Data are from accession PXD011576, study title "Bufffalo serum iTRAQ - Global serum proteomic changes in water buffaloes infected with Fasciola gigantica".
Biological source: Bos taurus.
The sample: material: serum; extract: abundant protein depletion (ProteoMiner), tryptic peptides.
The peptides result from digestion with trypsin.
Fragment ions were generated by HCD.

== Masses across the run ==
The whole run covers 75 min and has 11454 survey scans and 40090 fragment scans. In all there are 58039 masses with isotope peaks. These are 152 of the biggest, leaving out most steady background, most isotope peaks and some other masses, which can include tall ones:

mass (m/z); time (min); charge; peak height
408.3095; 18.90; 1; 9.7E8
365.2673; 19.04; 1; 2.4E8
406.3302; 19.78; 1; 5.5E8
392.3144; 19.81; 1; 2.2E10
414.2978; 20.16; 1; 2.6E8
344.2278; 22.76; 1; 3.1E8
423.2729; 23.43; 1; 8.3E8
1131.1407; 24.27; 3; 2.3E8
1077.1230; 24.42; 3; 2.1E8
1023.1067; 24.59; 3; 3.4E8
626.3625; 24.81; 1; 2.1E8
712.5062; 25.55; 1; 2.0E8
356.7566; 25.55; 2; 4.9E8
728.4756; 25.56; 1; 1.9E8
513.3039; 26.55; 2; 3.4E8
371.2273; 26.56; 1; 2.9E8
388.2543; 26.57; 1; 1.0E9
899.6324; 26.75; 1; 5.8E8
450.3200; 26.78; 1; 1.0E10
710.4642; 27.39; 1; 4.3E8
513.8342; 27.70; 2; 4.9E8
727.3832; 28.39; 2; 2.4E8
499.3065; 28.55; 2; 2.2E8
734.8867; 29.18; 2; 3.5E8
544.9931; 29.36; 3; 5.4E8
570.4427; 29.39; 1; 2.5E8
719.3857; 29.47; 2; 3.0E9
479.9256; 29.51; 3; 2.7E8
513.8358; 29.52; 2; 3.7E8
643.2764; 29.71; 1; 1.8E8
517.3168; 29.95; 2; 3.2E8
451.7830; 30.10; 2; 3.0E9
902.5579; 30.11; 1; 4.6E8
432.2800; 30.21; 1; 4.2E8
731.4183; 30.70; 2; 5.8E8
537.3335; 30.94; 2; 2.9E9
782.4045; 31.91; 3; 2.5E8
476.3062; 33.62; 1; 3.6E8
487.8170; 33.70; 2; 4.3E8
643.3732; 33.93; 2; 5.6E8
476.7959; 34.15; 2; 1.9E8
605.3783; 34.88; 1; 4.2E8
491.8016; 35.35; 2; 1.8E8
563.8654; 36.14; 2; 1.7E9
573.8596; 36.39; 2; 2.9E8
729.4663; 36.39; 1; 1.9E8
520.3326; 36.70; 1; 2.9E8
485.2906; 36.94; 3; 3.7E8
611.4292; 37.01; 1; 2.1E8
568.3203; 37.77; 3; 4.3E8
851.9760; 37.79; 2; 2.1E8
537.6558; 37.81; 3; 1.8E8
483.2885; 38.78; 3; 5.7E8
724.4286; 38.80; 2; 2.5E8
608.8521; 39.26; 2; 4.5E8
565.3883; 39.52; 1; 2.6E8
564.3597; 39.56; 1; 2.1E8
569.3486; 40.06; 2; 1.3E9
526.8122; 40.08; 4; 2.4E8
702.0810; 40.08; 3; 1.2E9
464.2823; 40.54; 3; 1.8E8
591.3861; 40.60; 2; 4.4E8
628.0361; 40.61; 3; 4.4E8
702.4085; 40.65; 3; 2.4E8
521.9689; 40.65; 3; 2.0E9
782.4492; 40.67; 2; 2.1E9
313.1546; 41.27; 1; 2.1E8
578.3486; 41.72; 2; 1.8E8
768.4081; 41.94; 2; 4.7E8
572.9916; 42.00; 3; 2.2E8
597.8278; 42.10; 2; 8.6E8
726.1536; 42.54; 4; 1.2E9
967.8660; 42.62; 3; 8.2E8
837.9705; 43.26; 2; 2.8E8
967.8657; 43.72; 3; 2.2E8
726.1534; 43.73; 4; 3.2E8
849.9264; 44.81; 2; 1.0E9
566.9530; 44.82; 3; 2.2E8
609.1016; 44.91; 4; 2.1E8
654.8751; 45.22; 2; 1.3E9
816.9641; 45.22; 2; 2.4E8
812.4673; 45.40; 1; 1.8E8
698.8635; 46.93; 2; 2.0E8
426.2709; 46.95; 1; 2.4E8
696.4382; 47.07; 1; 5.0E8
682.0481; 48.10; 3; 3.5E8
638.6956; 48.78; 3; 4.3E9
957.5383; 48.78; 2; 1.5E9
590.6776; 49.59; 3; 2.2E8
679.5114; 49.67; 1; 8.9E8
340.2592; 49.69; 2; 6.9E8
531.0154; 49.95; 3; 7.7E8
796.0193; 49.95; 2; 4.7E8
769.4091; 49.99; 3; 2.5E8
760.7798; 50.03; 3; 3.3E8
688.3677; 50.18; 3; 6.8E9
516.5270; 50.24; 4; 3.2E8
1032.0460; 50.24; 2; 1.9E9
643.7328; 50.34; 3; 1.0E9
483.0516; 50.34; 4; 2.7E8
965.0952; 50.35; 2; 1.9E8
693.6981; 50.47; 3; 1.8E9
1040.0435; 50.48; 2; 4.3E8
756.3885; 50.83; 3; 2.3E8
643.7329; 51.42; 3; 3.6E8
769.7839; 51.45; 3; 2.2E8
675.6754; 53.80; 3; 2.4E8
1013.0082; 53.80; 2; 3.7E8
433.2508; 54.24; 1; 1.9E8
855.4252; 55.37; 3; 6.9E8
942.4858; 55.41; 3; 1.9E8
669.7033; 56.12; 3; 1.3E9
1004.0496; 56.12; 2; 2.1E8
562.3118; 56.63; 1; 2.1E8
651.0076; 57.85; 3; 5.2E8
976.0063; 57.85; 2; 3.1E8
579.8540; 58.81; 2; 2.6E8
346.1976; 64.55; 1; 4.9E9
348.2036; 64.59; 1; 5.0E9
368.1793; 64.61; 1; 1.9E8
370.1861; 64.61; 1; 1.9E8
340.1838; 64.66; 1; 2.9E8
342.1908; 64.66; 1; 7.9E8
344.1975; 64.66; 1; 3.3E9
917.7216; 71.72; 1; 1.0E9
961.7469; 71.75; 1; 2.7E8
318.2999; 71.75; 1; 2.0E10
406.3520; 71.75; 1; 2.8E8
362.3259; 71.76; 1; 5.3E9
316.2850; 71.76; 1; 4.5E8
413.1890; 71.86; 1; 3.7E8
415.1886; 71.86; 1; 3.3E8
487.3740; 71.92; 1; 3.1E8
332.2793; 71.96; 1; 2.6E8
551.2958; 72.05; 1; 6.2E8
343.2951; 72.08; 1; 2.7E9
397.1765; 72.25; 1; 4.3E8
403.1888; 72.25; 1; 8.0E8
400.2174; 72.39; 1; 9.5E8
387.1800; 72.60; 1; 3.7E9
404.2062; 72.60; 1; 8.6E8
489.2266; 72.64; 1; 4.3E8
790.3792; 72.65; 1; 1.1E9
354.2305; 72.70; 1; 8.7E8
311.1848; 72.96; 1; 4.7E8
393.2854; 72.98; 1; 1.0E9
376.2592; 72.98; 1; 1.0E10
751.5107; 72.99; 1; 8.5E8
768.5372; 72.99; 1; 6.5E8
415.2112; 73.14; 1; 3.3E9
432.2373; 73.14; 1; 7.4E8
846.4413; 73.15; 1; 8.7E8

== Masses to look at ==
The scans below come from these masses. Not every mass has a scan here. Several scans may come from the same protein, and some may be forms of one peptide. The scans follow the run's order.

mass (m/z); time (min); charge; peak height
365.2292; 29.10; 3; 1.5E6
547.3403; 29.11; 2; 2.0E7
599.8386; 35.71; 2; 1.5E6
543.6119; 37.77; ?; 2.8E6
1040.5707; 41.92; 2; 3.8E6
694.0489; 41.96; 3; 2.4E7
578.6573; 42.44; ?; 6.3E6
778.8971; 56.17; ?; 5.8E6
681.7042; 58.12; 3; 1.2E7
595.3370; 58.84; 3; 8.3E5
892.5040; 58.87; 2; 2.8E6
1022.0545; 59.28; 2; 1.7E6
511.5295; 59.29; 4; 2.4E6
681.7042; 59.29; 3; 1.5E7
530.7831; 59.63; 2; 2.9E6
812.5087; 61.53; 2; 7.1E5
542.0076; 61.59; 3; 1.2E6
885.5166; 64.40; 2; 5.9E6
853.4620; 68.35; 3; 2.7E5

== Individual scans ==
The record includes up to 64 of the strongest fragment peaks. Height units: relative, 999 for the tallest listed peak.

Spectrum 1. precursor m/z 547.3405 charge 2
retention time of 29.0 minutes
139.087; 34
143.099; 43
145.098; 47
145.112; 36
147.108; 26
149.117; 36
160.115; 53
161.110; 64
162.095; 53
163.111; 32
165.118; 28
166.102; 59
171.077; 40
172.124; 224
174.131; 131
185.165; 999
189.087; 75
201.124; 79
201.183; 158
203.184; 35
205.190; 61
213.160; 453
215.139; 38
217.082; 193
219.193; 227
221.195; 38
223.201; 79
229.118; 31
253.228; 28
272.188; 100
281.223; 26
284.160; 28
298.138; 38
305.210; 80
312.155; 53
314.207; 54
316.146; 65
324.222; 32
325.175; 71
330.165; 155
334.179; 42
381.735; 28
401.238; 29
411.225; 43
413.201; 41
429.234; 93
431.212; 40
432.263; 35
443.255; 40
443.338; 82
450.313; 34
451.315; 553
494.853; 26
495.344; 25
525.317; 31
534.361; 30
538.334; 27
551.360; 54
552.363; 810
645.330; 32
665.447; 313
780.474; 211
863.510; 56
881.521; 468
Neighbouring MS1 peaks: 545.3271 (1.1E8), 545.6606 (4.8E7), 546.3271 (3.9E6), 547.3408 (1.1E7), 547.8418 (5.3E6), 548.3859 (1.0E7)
Peaks accounted for:
y_1 +K[iTRAQ8plex]	451.315
y_2 +T	552.363
y_3 +L	665.447
y_4 +D	780.474
y_5 +T	881.521
b_2 +LV	213.160
b_3 +T	314.207
b_4 +D	429.234
y_2-H2O	534.361
y_4-H2O^2	381.735
y_5-H2O	863.510
y_5-H2O^2	432.263
b_4-H2O	411.225
a_2	185.165
a_4	401.238
precursor-H2O^2	538.334
TD-CO internal	189.087
VT internal	201.124
LT internal	215.139
TD internal	217.082
DL internal	229.118
TDL-H2O internal	312.155
TDL internal	330.165
TDLT internal	431.212
tag ion	305.210
What it could be:
- LVTDLTK[iTRAQ8plex] | probable, 95%

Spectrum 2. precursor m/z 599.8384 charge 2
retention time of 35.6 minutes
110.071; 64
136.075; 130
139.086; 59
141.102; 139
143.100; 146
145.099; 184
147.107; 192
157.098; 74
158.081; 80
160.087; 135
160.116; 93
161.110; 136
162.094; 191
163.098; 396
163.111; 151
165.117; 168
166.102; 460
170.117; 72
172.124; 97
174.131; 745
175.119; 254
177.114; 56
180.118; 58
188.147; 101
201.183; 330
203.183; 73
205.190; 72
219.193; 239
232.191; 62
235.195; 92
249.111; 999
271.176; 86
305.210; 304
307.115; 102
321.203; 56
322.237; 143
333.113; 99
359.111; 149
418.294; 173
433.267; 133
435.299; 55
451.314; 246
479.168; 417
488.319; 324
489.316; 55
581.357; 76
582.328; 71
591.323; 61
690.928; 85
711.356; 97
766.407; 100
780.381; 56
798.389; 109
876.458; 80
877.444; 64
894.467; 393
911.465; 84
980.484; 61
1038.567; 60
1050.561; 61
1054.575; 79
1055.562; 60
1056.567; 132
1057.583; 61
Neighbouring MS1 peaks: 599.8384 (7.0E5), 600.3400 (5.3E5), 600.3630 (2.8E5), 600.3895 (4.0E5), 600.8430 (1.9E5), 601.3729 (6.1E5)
Peaks accounted for:
y_1 +R	175.119
y_4 +SIL	488.319
y_6 +YD	766.407
b_1 +[iTRAQ8plex]-Q	433.267
b_3 +YD	711.356
b_4 +S	798.389
b_5 +I	911.465
y_2-NH3	271.176
b_4-H2O	780.381
precursor-NH3^2	591.323
Y immonium	136.075
tag ion	305.210
What it could be:
- [iTRAQ8plex]-QYDSILR | possible, 45%
- [iTRAQ8plex]-QYDSLLR | possible, 45%

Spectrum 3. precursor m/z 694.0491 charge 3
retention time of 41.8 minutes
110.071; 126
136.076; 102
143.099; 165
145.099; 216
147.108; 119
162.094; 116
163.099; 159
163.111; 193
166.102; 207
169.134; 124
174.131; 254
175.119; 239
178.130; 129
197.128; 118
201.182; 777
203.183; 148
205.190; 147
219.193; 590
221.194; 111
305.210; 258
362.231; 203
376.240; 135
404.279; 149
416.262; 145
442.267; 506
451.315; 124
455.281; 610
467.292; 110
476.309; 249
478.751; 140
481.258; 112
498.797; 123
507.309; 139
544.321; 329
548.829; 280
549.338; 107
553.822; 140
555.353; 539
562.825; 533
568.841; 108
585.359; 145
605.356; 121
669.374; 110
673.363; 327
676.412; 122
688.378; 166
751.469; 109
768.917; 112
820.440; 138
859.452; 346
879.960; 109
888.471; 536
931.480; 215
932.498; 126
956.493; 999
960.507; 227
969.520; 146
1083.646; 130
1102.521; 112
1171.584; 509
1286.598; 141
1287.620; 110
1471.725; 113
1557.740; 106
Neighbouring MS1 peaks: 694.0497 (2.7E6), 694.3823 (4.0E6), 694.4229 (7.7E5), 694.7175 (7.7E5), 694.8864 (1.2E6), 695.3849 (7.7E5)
Peaks accounted for:
y_1 +R	175.119
y_4 +ALG	416.262
y_5 +Q	544.321
y_6 +E	673.363
y_7 +W	859.452
y_8 +P	956.493
y_8^2	478.751
y_10 +SQ	1171.584
y_11 +D	1286.598
b_1 +[iTRAQ8plex]-G	362.231
b_3^2 +K[iTRAQ8plex]D	455.281
b_4^2 +S	498.797
b_5^2 +Q	562.825
b_8^2 +PWE	768.917
b_5-H2O^2	553.822
precursor-NH3^3	688.378
tag ion	305.210
What it could be:
- [iTRAQ8plex]-GK[iTRAQ8plex]DSQPWEQALGR | confident, 99%

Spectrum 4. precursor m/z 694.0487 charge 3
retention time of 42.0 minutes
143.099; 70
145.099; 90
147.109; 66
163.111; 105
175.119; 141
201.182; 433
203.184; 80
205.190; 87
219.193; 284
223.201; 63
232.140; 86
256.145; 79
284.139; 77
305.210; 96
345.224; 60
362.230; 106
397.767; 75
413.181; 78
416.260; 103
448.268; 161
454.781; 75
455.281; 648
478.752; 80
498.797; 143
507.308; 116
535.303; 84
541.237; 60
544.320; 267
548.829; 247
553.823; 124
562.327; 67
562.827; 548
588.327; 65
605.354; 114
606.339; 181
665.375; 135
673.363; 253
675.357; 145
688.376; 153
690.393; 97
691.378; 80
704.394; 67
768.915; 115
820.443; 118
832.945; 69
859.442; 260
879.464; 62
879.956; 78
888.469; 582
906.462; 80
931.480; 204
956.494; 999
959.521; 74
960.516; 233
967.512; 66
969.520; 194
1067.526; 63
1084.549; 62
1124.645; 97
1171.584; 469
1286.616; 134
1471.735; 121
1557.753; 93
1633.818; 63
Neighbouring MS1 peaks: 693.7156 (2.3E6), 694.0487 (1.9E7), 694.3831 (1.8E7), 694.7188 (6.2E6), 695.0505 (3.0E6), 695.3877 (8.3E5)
The same precursor as scan 3 and at about the same time. The peaks in common include that scan's y_4, y_5, y_6, y_7, y_8, y_8^2, y_10 and y_11.
Peaks accounted for:
y_1 +R	175.119
y_2 +G	232.140
y_3 +L	345.224
y_4 +A	416.260
y_5 +Q	544.320
y_6 +E	673.363
y_7 +W	859.442
y_8 +P	956.494
y_8^2	478.752
y_9 +Q	1084.549
y_10 +S	1171.584
y_11 +D	1286.616
b_1 +[iTRAQ8plex]-G	362.230
b_2^2 +K[iTRAQ8plex]	397.767
b_3^2 +D	455.281
b_4^2 +S	498.797
b_5 +Q	1124.645
b_5^2	562.827
b_7^2 +PW	704.394
b_8^2 +E	768.915
b_9^2 +Q	832.945
y_9-NH3	1067.526
b_5-H2O^2	553.823
precursor-NH3^3	688.376
PW-CO internal	256.145
PW internal	284.139
PWE internal	413.181
QPWE internal	541.237
tag ion	305.210
What it could be:
- [iTRAQ8plex]-GK[iTRAQ8plex]DSQPWEQALGR | confident, 99%

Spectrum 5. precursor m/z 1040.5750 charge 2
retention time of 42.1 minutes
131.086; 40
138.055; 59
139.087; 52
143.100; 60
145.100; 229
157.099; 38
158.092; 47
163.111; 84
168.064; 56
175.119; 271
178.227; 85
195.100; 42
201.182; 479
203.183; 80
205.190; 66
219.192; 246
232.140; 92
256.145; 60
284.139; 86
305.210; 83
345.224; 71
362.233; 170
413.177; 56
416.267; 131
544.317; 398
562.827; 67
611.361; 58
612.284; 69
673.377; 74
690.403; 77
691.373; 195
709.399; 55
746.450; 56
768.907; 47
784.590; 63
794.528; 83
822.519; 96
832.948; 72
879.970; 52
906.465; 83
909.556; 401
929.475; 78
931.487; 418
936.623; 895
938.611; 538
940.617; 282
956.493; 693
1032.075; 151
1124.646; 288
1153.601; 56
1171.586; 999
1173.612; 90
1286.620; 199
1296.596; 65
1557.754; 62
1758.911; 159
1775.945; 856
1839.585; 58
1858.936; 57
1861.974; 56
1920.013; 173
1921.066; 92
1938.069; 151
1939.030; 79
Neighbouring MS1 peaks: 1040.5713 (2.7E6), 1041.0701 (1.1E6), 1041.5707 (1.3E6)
Same neutral mass as scan 3, in a different charge state and at about the same time. Shared peaks include that scan's b_1, b_8^2, y_1, y_4, y_5, y_8, y_10 and y_11.
Peaks accounted for:
y_1 +R	175.119
y_2 +G	232.140
y_3 +L	345.224
y_4 +A	416.267
y_5 +Q	544.317
y_8 +PWE	956.493
y_10 +SQ	1171.586
y_11 +D	1286.620
b_1 +[iTRAQ8plex]-G	362.233
b_2 +K[iTRAQ8plex]	794.528
b_3 +D	909.556
b_5 +SQ	1124.646
b_6^2 +P	611.361
b_8^2 +WE	768.907
b_9^2 +Q	832.948
y_1-NH3	158.092
precursor-NH3^2	1032.075
tag ion	305.210
What it could be:
- [iTRAQ8plex]-GK[iTRAQ8plex]DSQPWEQALGR | confident, 99%

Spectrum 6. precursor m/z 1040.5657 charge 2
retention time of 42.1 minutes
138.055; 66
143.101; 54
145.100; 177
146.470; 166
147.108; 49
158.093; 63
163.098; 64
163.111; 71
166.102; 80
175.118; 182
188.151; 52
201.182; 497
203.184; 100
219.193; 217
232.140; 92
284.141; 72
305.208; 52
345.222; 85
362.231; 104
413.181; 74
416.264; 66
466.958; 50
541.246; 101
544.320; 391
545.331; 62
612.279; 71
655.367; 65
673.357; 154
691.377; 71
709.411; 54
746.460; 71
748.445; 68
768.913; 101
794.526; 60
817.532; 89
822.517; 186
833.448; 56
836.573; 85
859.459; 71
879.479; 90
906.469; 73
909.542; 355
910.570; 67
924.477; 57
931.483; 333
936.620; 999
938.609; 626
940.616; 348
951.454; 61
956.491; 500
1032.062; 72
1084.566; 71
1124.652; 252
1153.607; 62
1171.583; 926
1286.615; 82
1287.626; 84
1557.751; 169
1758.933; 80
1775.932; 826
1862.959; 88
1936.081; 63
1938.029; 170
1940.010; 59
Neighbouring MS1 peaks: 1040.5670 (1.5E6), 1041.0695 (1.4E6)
Same neutral mass as scan 4, at another charge and at about the same time. Recurring here: scan 4's y_3, y_4, y_5, y_6, y_8, y_9, y_10 and y_11.
Peaks accounted for:
y_1 +R	175.118
y_2 +G	232.140
y_3 +L	345.222
y_4 +A	416.264
y_5 +Q	544.320
y_6 +E	673.357
y_8 +PW	956.491
y_9 +Q	1084.566
y_10 +S	1171.583
y_11 +D	1286.615
b_1 +[iTRAQ8plex]-G	362.231
b_2 +K[iTRAQ8plex]	794.526
b_5 +DSQ	1124.652
b_8^2 +PWE	768.913
y_1-NH3	158.093
b_10-H2O^2	859.459
precursor-NH3^2	1032.062
PWE internal	413.181
PWEQA internal	612.279
y_11 M+1	1287.626
What it could be:
- [iTRAQ8plex]-GK[iTRAQ8plex]DSQPWEQALGR | confident, 99%

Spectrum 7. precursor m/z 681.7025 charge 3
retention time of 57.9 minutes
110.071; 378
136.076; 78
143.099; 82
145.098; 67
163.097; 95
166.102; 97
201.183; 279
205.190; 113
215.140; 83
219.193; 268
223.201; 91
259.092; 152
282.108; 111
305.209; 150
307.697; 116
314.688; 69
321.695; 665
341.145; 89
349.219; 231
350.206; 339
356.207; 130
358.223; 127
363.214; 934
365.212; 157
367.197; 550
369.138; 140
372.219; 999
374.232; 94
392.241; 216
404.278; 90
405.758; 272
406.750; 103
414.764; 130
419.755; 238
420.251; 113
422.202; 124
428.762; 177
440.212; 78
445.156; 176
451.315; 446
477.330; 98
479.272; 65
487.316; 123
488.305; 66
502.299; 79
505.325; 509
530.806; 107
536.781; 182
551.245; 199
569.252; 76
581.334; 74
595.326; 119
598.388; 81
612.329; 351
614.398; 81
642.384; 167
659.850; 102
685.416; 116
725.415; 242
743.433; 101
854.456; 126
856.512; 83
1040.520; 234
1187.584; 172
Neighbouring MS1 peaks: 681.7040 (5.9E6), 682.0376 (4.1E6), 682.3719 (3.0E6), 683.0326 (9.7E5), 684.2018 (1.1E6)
Peaks accounted for: -
What it could be: unassigned

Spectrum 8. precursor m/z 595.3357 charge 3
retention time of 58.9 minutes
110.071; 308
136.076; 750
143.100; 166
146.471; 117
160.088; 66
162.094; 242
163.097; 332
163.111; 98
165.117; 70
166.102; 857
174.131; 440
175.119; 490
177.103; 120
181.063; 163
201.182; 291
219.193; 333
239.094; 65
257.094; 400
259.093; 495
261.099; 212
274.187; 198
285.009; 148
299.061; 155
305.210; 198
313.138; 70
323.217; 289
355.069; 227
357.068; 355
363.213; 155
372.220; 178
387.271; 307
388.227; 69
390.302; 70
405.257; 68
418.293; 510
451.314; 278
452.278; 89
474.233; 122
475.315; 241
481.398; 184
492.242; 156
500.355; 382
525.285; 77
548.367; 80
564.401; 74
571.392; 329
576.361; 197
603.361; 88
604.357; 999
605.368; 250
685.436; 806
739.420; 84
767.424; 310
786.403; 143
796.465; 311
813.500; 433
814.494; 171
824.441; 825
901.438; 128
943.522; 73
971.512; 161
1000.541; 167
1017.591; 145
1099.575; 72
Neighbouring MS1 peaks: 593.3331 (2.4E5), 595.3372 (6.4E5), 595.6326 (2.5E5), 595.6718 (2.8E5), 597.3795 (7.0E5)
Peaks accounted for:
y_1 +R	175.119
y_2 +V	274.187
y_3 +I	387.271
y_4 +L	500.355
y_5 +A	571.392
y_6 +N	685.436
y_7 +Q	813.500
y_9 +GF	1017.591
b_1 +[iTRAQ8plex]-L	418.293
b_2 +G	475.315
b_3 +E	604.357
b_4 +Y	767.424
b_5 +G	824.441
b_6 +F	971.512
b_7 +Q	1099.575
y_7-NH3	796.465
a_1	390.302
a_3	576.361
a_6	943.522
Y immonium	136.076
tag ion	305.210
What it could be:
- [iTRAQ8plex]-LGEYGFQNALIVR | confident, 99%

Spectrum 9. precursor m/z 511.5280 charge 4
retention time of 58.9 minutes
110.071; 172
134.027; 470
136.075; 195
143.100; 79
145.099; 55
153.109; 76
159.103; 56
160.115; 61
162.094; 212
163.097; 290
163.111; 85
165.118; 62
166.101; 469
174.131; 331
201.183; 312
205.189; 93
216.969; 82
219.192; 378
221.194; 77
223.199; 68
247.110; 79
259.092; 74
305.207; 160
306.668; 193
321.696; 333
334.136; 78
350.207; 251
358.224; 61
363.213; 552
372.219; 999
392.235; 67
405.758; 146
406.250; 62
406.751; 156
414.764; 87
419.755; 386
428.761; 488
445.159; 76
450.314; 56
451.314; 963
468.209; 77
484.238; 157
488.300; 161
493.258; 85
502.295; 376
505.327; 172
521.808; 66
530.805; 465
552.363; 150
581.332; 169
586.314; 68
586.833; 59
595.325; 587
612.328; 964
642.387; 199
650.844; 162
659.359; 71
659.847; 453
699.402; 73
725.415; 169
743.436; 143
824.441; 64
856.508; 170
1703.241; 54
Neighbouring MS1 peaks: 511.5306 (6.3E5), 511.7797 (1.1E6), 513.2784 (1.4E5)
Peaks accounted for: -
What it could be: none found

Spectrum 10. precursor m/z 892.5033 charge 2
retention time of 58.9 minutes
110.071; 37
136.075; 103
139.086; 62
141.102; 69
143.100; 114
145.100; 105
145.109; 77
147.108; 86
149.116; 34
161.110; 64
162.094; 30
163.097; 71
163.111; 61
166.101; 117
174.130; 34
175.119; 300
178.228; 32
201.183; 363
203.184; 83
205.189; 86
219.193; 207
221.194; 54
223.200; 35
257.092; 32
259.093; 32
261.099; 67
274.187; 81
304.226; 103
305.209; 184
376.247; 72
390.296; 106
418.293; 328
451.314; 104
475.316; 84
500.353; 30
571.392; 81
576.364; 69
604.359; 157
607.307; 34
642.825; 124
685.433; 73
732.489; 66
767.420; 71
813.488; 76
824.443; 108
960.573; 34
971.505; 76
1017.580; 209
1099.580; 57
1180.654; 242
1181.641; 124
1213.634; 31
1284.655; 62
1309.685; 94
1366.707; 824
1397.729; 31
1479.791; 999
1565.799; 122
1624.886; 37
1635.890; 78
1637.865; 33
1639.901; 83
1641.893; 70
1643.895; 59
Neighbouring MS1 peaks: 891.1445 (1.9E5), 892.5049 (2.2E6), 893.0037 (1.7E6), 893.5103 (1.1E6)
Same neutral mass as scan 8, at another charge and at about the same time. The peaks in common include that scan's b_7, y_1, y_2, y_4, y_5, y_6, y_7 and y_9.
Peaks accounted for:
y_1 +R	175.119
y_2 +V	274.187
y_4 +LI	500.353
y_5 +A	571.392
y_6 +N	685.433
y_7 +Q	813.488
y_8 +F	960.573
y_9 +G	1017.580
y_10 +Y	1180.654
y_11 +E	1309.685
y_12 +G	1366.707
b_1 +[iTRAQ8plex]-L	418.293
b_2 +G	475.316
b_3 +E	604.359
b_4 +Y	767.420
b_5 +G	824.443
b_6 +F	971.505
b_7 +Q	1099.580
b_9 +NA	1284.655
b_10 +L	1397.729
a_1	390.296
a_3	576.364
Y immonium	136.075
tag ion	305.209
What it could be:
- [iTRAQ8plex]-LGEYGFQNALIVR | confident, 99%

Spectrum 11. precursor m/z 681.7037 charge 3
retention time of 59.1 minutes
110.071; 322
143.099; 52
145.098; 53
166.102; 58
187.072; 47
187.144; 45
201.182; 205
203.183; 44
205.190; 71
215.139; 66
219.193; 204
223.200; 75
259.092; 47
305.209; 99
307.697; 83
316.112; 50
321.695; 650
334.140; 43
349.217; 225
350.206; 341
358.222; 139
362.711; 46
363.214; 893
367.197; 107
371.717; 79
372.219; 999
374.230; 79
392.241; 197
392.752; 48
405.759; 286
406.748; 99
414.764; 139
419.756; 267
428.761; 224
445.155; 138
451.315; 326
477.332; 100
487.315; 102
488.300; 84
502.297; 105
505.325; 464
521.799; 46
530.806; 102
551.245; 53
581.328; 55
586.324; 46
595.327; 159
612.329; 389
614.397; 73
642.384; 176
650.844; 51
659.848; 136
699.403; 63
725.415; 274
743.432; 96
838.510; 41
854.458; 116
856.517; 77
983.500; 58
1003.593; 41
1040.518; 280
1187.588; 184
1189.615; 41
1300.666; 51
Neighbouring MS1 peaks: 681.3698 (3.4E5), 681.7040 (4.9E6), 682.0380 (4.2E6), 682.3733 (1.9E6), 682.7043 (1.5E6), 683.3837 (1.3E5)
Peaks accounted for: -
What it could be: unknown

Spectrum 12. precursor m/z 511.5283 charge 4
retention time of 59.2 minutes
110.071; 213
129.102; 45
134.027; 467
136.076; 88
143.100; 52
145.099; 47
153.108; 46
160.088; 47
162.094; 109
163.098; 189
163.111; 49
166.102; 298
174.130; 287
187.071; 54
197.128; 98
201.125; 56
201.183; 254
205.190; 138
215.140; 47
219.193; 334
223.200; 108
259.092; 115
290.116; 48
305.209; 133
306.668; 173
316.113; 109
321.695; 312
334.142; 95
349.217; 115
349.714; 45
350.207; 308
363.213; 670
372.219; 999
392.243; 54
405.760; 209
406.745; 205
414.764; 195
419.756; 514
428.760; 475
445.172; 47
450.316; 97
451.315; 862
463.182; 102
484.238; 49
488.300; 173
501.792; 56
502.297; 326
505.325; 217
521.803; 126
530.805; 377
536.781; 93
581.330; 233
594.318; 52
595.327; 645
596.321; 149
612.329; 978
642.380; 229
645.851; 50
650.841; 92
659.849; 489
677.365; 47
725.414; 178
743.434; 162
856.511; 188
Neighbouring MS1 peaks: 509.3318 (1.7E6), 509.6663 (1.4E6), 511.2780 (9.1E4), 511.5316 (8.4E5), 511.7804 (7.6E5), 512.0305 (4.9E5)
Peaks accounted for: -
What it could be: no confident match

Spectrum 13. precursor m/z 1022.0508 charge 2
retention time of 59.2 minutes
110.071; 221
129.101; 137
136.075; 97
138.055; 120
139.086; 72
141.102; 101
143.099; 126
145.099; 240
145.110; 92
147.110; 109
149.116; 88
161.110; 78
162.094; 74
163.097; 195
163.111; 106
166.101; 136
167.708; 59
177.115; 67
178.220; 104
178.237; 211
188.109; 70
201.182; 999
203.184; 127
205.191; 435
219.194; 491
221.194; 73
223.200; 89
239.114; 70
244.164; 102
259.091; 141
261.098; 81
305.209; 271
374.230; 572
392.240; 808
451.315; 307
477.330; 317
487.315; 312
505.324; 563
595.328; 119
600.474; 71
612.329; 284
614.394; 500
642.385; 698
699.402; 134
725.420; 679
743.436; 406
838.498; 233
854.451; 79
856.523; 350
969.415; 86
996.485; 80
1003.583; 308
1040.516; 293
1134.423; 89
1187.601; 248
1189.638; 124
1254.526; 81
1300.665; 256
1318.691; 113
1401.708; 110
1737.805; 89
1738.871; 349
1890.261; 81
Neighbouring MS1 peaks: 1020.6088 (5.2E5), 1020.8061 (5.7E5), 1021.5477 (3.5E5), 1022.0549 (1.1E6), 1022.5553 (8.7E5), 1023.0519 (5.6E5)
Peaks accounted for: -
What it could be: unassigned

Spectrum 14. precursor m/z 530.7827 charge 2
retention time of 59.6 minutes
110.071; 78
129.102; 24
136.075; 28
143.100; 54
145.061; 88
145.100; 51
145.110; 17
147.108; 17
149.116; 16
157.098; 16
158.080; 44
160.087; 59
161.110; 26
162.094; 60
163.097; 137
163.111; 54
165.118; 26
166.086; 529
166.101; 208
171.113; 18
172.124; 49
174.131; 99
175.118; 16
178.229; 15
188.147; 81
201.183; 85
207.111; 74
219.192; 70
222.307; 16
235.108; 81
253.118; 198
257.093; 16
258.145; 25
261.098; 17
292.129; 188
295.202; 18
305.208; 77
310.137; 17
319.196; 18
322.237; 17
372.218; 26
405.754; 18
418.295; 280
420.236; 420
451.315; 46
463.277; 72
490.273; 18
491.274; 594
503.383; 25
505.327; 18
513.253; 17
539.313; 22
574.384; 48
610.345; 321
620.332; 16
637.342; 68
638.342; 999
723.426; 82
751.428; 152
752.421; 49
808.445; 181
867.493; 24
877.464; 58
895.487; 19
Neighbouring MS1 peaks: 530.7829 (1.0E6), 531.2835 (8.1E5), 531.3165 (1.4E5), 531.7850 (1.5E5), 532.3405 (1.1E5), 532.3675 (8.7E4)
Peaks accounted for:
y_1 +F	166.086
y_2 +S	253.118
y_3 +G	310.137
b_1 +[iTRAQ8plex]-D	420.236
b_2 +A	491.274
b_3 +F	638.342
b_4 +L	751.428
b_5 +G	808.445
b_6 +S	895.487
y_2-H2O	235.108
y_3-H2O	292.129
b_3-H2O	620.332
b_6-H2O	877.464
a_2	463.277
a_3	610.345
a_4	723.426
GS internal	145.061
LG internal	171.113
LGS internal	258.145
What it could be:
- [iTRAQ8plex]-DAFLGSF | confident, 98%

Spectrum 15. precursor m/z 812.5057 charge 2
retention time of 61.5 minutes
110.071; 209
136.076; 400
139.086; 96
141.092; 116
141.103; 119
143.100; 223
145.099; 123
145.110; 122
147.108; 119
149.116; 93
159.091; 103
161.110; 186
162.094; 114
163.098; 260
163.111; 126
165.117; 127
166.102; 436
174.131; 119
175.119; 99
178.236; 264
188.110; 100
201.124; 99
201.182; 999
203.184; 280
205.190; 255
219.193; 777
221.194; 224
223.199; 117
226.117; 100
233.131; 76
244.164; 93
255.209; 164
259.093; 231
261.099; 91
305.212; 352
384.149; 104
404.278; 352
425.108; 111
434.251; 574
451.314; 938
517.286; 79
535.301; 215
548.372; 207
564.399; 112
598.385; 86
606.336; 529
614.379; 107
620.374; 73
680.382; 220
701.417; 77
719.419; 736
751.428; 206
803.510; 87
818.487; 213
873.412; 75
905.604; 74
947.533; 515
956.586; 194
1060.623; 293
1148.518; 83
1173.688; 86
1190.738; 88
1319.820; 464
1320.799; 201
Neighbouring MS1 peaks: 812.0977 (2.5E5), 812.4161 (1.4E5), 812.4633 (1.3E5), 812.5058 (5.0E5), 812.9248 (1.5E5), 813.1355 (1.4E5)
Peaks accounted for:
y_1 +K[iTRAQ8plex]	451.314
y_2 +L	564.399
b_1 +[iTRAQ8plex]-Q[Deamidated]	434.251
b_2 +T	535.301
b_3 +A	606.336
b_4 +L	719.419
b_5 +V	818.487
b_6 +E	947.533
b_7 +L	1060.623
b_8 +L	1173.688
b_2-H2O	517.286
b_4-H2O	701.417
tag ion	305.212
What it could be:
- [iTRAQ8plex]-Q[Deamidated]TALVELLK[iTRAQ8plex] | confident, 99%

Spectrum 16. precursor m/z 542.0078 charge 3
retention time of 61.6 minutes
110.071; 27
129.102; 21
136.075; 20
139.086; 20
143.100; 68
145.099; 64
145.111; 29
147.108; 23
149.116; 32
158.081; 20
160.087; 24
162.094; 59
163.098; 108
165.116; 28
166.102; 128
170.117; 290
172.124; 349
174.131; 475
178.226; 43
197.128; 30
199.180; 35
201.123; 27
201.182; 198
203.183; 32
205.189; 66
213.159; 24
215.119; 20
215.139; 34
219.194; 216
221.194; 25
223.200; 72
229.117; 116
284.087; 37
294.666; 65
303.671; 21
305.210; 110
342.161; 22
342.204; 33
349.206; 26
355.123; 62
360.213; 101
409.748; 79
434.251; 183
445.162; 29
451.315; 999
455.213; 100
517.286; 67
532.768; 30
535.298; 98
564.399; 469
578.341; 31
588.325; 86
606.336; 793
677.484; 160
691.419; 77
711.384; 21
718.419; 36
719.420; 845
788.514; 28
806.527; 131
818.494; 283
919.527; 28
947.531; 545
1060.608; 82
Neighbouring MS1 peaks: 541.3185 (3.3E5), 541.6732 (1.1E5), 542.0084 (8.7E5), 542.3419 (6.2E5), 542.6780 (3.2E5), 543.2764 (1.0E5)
Same neutral mass as scan 15, in a different charge state and at about the same time. The peaks in common include scan 15's b_2, b_3, b_4, b_5, b_6, b_7, y_1 and y_2.
Peaks accounted for:
y_1 +K[iTRAQ8plex]	451.315
y_2 +L	564.399
y_3 +L	677.484
y_4 +E	806.527
b_1 +[iTRAQ8plex]-Q[Deamidated]	434.251
b_2 +T	535.298
b_3 +A	606.336
b_4 +L	719.420
b_5 +V	818.494
b_6 +E	947.531
b_7 +L	1060.608
y_4-H2O	788.514
b_2-H2O	517.286
b_3-H2O	588.325
a_3	578.341
VE-CO internal	201.123
LV internal	213.159
VE internal	229.117
tag ion	305.210
What it could be:
- [iTRAQ8plex]-Q[Deamidated]TALVELLK[iTRAQ8plex] | confident, 99%

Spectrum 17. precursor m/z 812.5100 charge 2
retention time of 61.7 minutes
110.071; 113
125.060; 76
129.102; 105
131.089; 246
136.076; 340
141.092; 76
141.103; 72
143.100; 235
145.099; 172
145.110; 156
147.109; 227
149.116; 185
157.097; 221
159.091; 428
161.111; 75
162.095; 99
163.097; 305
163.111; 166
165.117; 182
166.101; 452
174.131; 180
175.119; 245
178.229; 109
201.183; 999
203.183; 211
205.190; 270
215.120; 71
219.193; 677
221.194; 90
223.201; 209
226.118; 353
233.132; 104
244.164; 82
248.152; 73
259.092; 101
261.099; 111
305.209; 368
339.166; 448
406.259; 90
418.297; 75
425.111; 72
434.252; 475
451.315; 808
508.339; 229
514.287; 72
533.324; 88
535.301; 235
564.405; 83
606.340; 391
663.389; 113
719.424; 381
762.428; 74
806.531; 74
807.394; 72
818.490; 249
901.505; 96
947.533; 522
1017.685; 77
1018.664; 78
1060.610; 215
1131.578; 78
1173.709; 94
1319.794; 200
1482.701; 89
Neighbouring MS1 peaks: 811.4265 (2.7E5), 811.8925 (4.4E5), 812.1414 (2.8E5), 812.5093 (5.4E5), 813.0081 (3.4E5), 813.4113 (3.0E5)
The same neutral mass as scan 16, in a different charge state and at about the same time. The peaks in common include that scan's b_3, b_4, b_5, b_6, b_7, y_1, y_2 and y_4.
Peaks accounted for:
y_1 +K[iTRAQ8plex]	451.315
y_2 +L	564.405
y_4 +EL	806.531
y_6 +LV	1018.664
b_1 +[iTRAQ8plex]-Q[Deamidated]	434.252
b_2 +T	535.301
b_3 +A	606.340
b_4 +L	719.424
b_5 +V	818.490
b_6 +E	947.533
b_7 +L	1060.610
b_8 +L	1173.709
a_1	406.259
tag ion	305.209
What it could be:
- [iTRAQ8plex]-Q[Deamidated]TALVELLK[iTRAQ8plex] | confident, 99%

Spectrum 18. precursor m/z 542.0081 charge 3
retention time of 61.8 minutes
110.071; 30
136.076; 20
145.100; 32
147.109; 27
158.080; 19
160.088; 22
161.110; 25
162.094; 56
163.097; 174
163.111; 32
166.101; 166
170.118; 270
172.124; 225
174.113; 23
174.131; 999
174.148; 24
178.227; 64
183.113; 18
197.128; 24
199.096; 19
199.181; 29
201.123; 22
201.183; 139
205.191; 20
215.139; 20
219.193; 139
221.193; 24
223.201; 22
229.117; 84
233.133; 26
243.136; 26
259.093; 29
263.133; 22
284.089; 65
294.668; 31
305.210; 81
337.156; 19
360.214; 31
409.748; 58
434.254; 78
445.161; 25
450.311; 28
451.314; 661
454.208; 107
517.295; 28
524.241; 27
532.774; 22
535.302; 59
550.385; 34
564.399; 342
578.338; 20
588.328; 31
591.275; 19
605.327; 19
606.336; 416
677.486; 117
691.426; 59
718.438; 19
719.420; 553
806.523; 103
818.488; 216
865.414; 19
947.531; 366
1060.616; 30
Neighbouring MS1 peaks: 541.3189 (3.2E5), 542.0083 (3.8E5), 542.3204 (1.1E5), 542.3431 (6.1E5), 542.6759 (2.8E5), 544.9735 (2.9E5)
The same precursor as scan 16 and at about the same time. Shared peaks include that scan's b_4, b_5, b_6, b_7, y_1, y_2, y_3 and y_4.
Peaks accounted for:
y_1 +K[iTRAQ8plex]	451.314
y_2 +L	564.399
y_3 +L	677.486
y_4 +E	806.523
b_1 +[iTRAQ8plex]-Q[Deamidated]	434.254
b_2 +T	535.302
b_3 +A	606.336
b_4 +L	719.420
b_5 +V	818.488
b_6 +E	947.531
b_7 +L	1060.616
b_2-H2O	517.295
b_3-H2O	588.328
a_3	578.338
a_4	691.426
VE-CO internal	201.123
VE internal	229.117
tag ion	305.210
What it could be:
- [iTRAQ8plex]-Q[Deamidated]TALVELLK[iTRAQ8plex] | confident, 99%

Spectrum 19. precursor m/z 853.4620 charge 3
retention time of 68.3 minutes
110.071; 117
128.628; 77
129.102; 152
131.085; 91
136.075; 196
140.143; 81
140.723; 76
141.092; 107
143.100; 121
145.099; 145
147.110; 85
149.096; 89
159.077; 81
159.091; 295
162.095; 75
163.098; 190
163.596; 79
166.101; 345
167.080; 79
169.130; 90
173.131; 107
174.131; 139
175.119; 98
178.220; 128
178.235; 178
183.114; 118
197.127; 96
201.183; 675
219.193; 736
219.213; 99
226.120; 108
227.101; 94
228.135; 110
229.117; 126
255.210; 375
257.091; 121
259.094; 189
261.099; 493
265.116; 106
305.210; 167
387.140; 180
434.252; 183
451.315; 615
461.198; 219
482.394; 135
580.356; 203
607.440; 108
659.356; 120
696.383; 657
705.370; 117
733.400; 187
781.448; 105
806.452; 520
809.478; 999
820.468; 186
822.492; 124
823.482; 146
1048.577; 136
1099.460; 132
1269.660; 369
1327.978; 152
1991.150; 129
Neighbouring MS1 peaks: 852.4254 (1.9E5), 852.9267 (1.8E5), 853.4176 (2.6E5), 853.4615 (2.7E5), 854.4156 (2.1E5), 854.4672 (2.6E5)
Peaks accounted for: -
What it could be: not identified

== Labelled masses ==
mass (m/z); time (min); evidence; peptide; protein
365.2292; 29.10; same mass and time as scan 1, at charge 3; LVTDLTK[iTRAQ8plex]; ALB
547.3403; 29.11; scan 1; LVTDLTK[iTRAQ8plex]; ALB
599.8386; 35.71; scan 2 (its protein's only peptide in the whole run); [iTRAQ8plex]-QYDSILR (I or L uncertain); GTPBP1 (rests on one peptide)
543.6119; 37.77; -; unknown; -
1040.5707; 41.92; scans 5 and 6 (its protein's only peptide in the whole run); [iTRAQ8plex]-GK[iTRAQ8plex]DSQPWEQALGR; APOE (rests on one peptide)
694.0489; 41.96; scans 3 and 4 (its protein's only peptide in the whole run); [iTRAQ8plex]-GK[iTRAQ8plex]DSQPWEQALGR; APOE (rests on one peptide)
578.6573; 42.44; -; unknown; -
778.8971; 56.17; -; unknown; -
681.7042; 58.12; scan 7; unknown; -
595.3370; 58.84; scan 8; [iTRAQ8plex]-LGEYGFQNALIVR; ALB
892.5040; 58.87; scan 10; [iTRAQ8plex]-LGEYGFQNALIVR; ALB
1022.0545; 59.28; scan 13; unknown; -
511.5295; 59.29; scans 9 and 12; unknown; -
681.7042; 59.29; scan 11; unknown; -
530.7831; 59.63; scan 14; [iTRAQ8plex]-DAFLGSF; ALB
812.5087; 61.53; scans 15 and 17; [iTRAQ8plex]-Q[Deamidated]TALVELLK[iTRAQ8plex]; ALB
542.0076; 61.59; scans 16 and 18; [iTRAQ8plex]-Q[Deamidated]TALVELLK[iTRAQ8plex]; ALB
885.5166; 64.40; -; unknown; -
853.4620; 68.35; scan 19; unknown; -

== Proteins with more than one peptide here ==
- Scans 1, 8, 10, 14, 15, 16, 17 and 18: 4 peptides of Albumin (ALB, P02769, Bos taurus). These scans cover residues 257-263, 347-353, 421-433 and 549-557 of its 607 residues.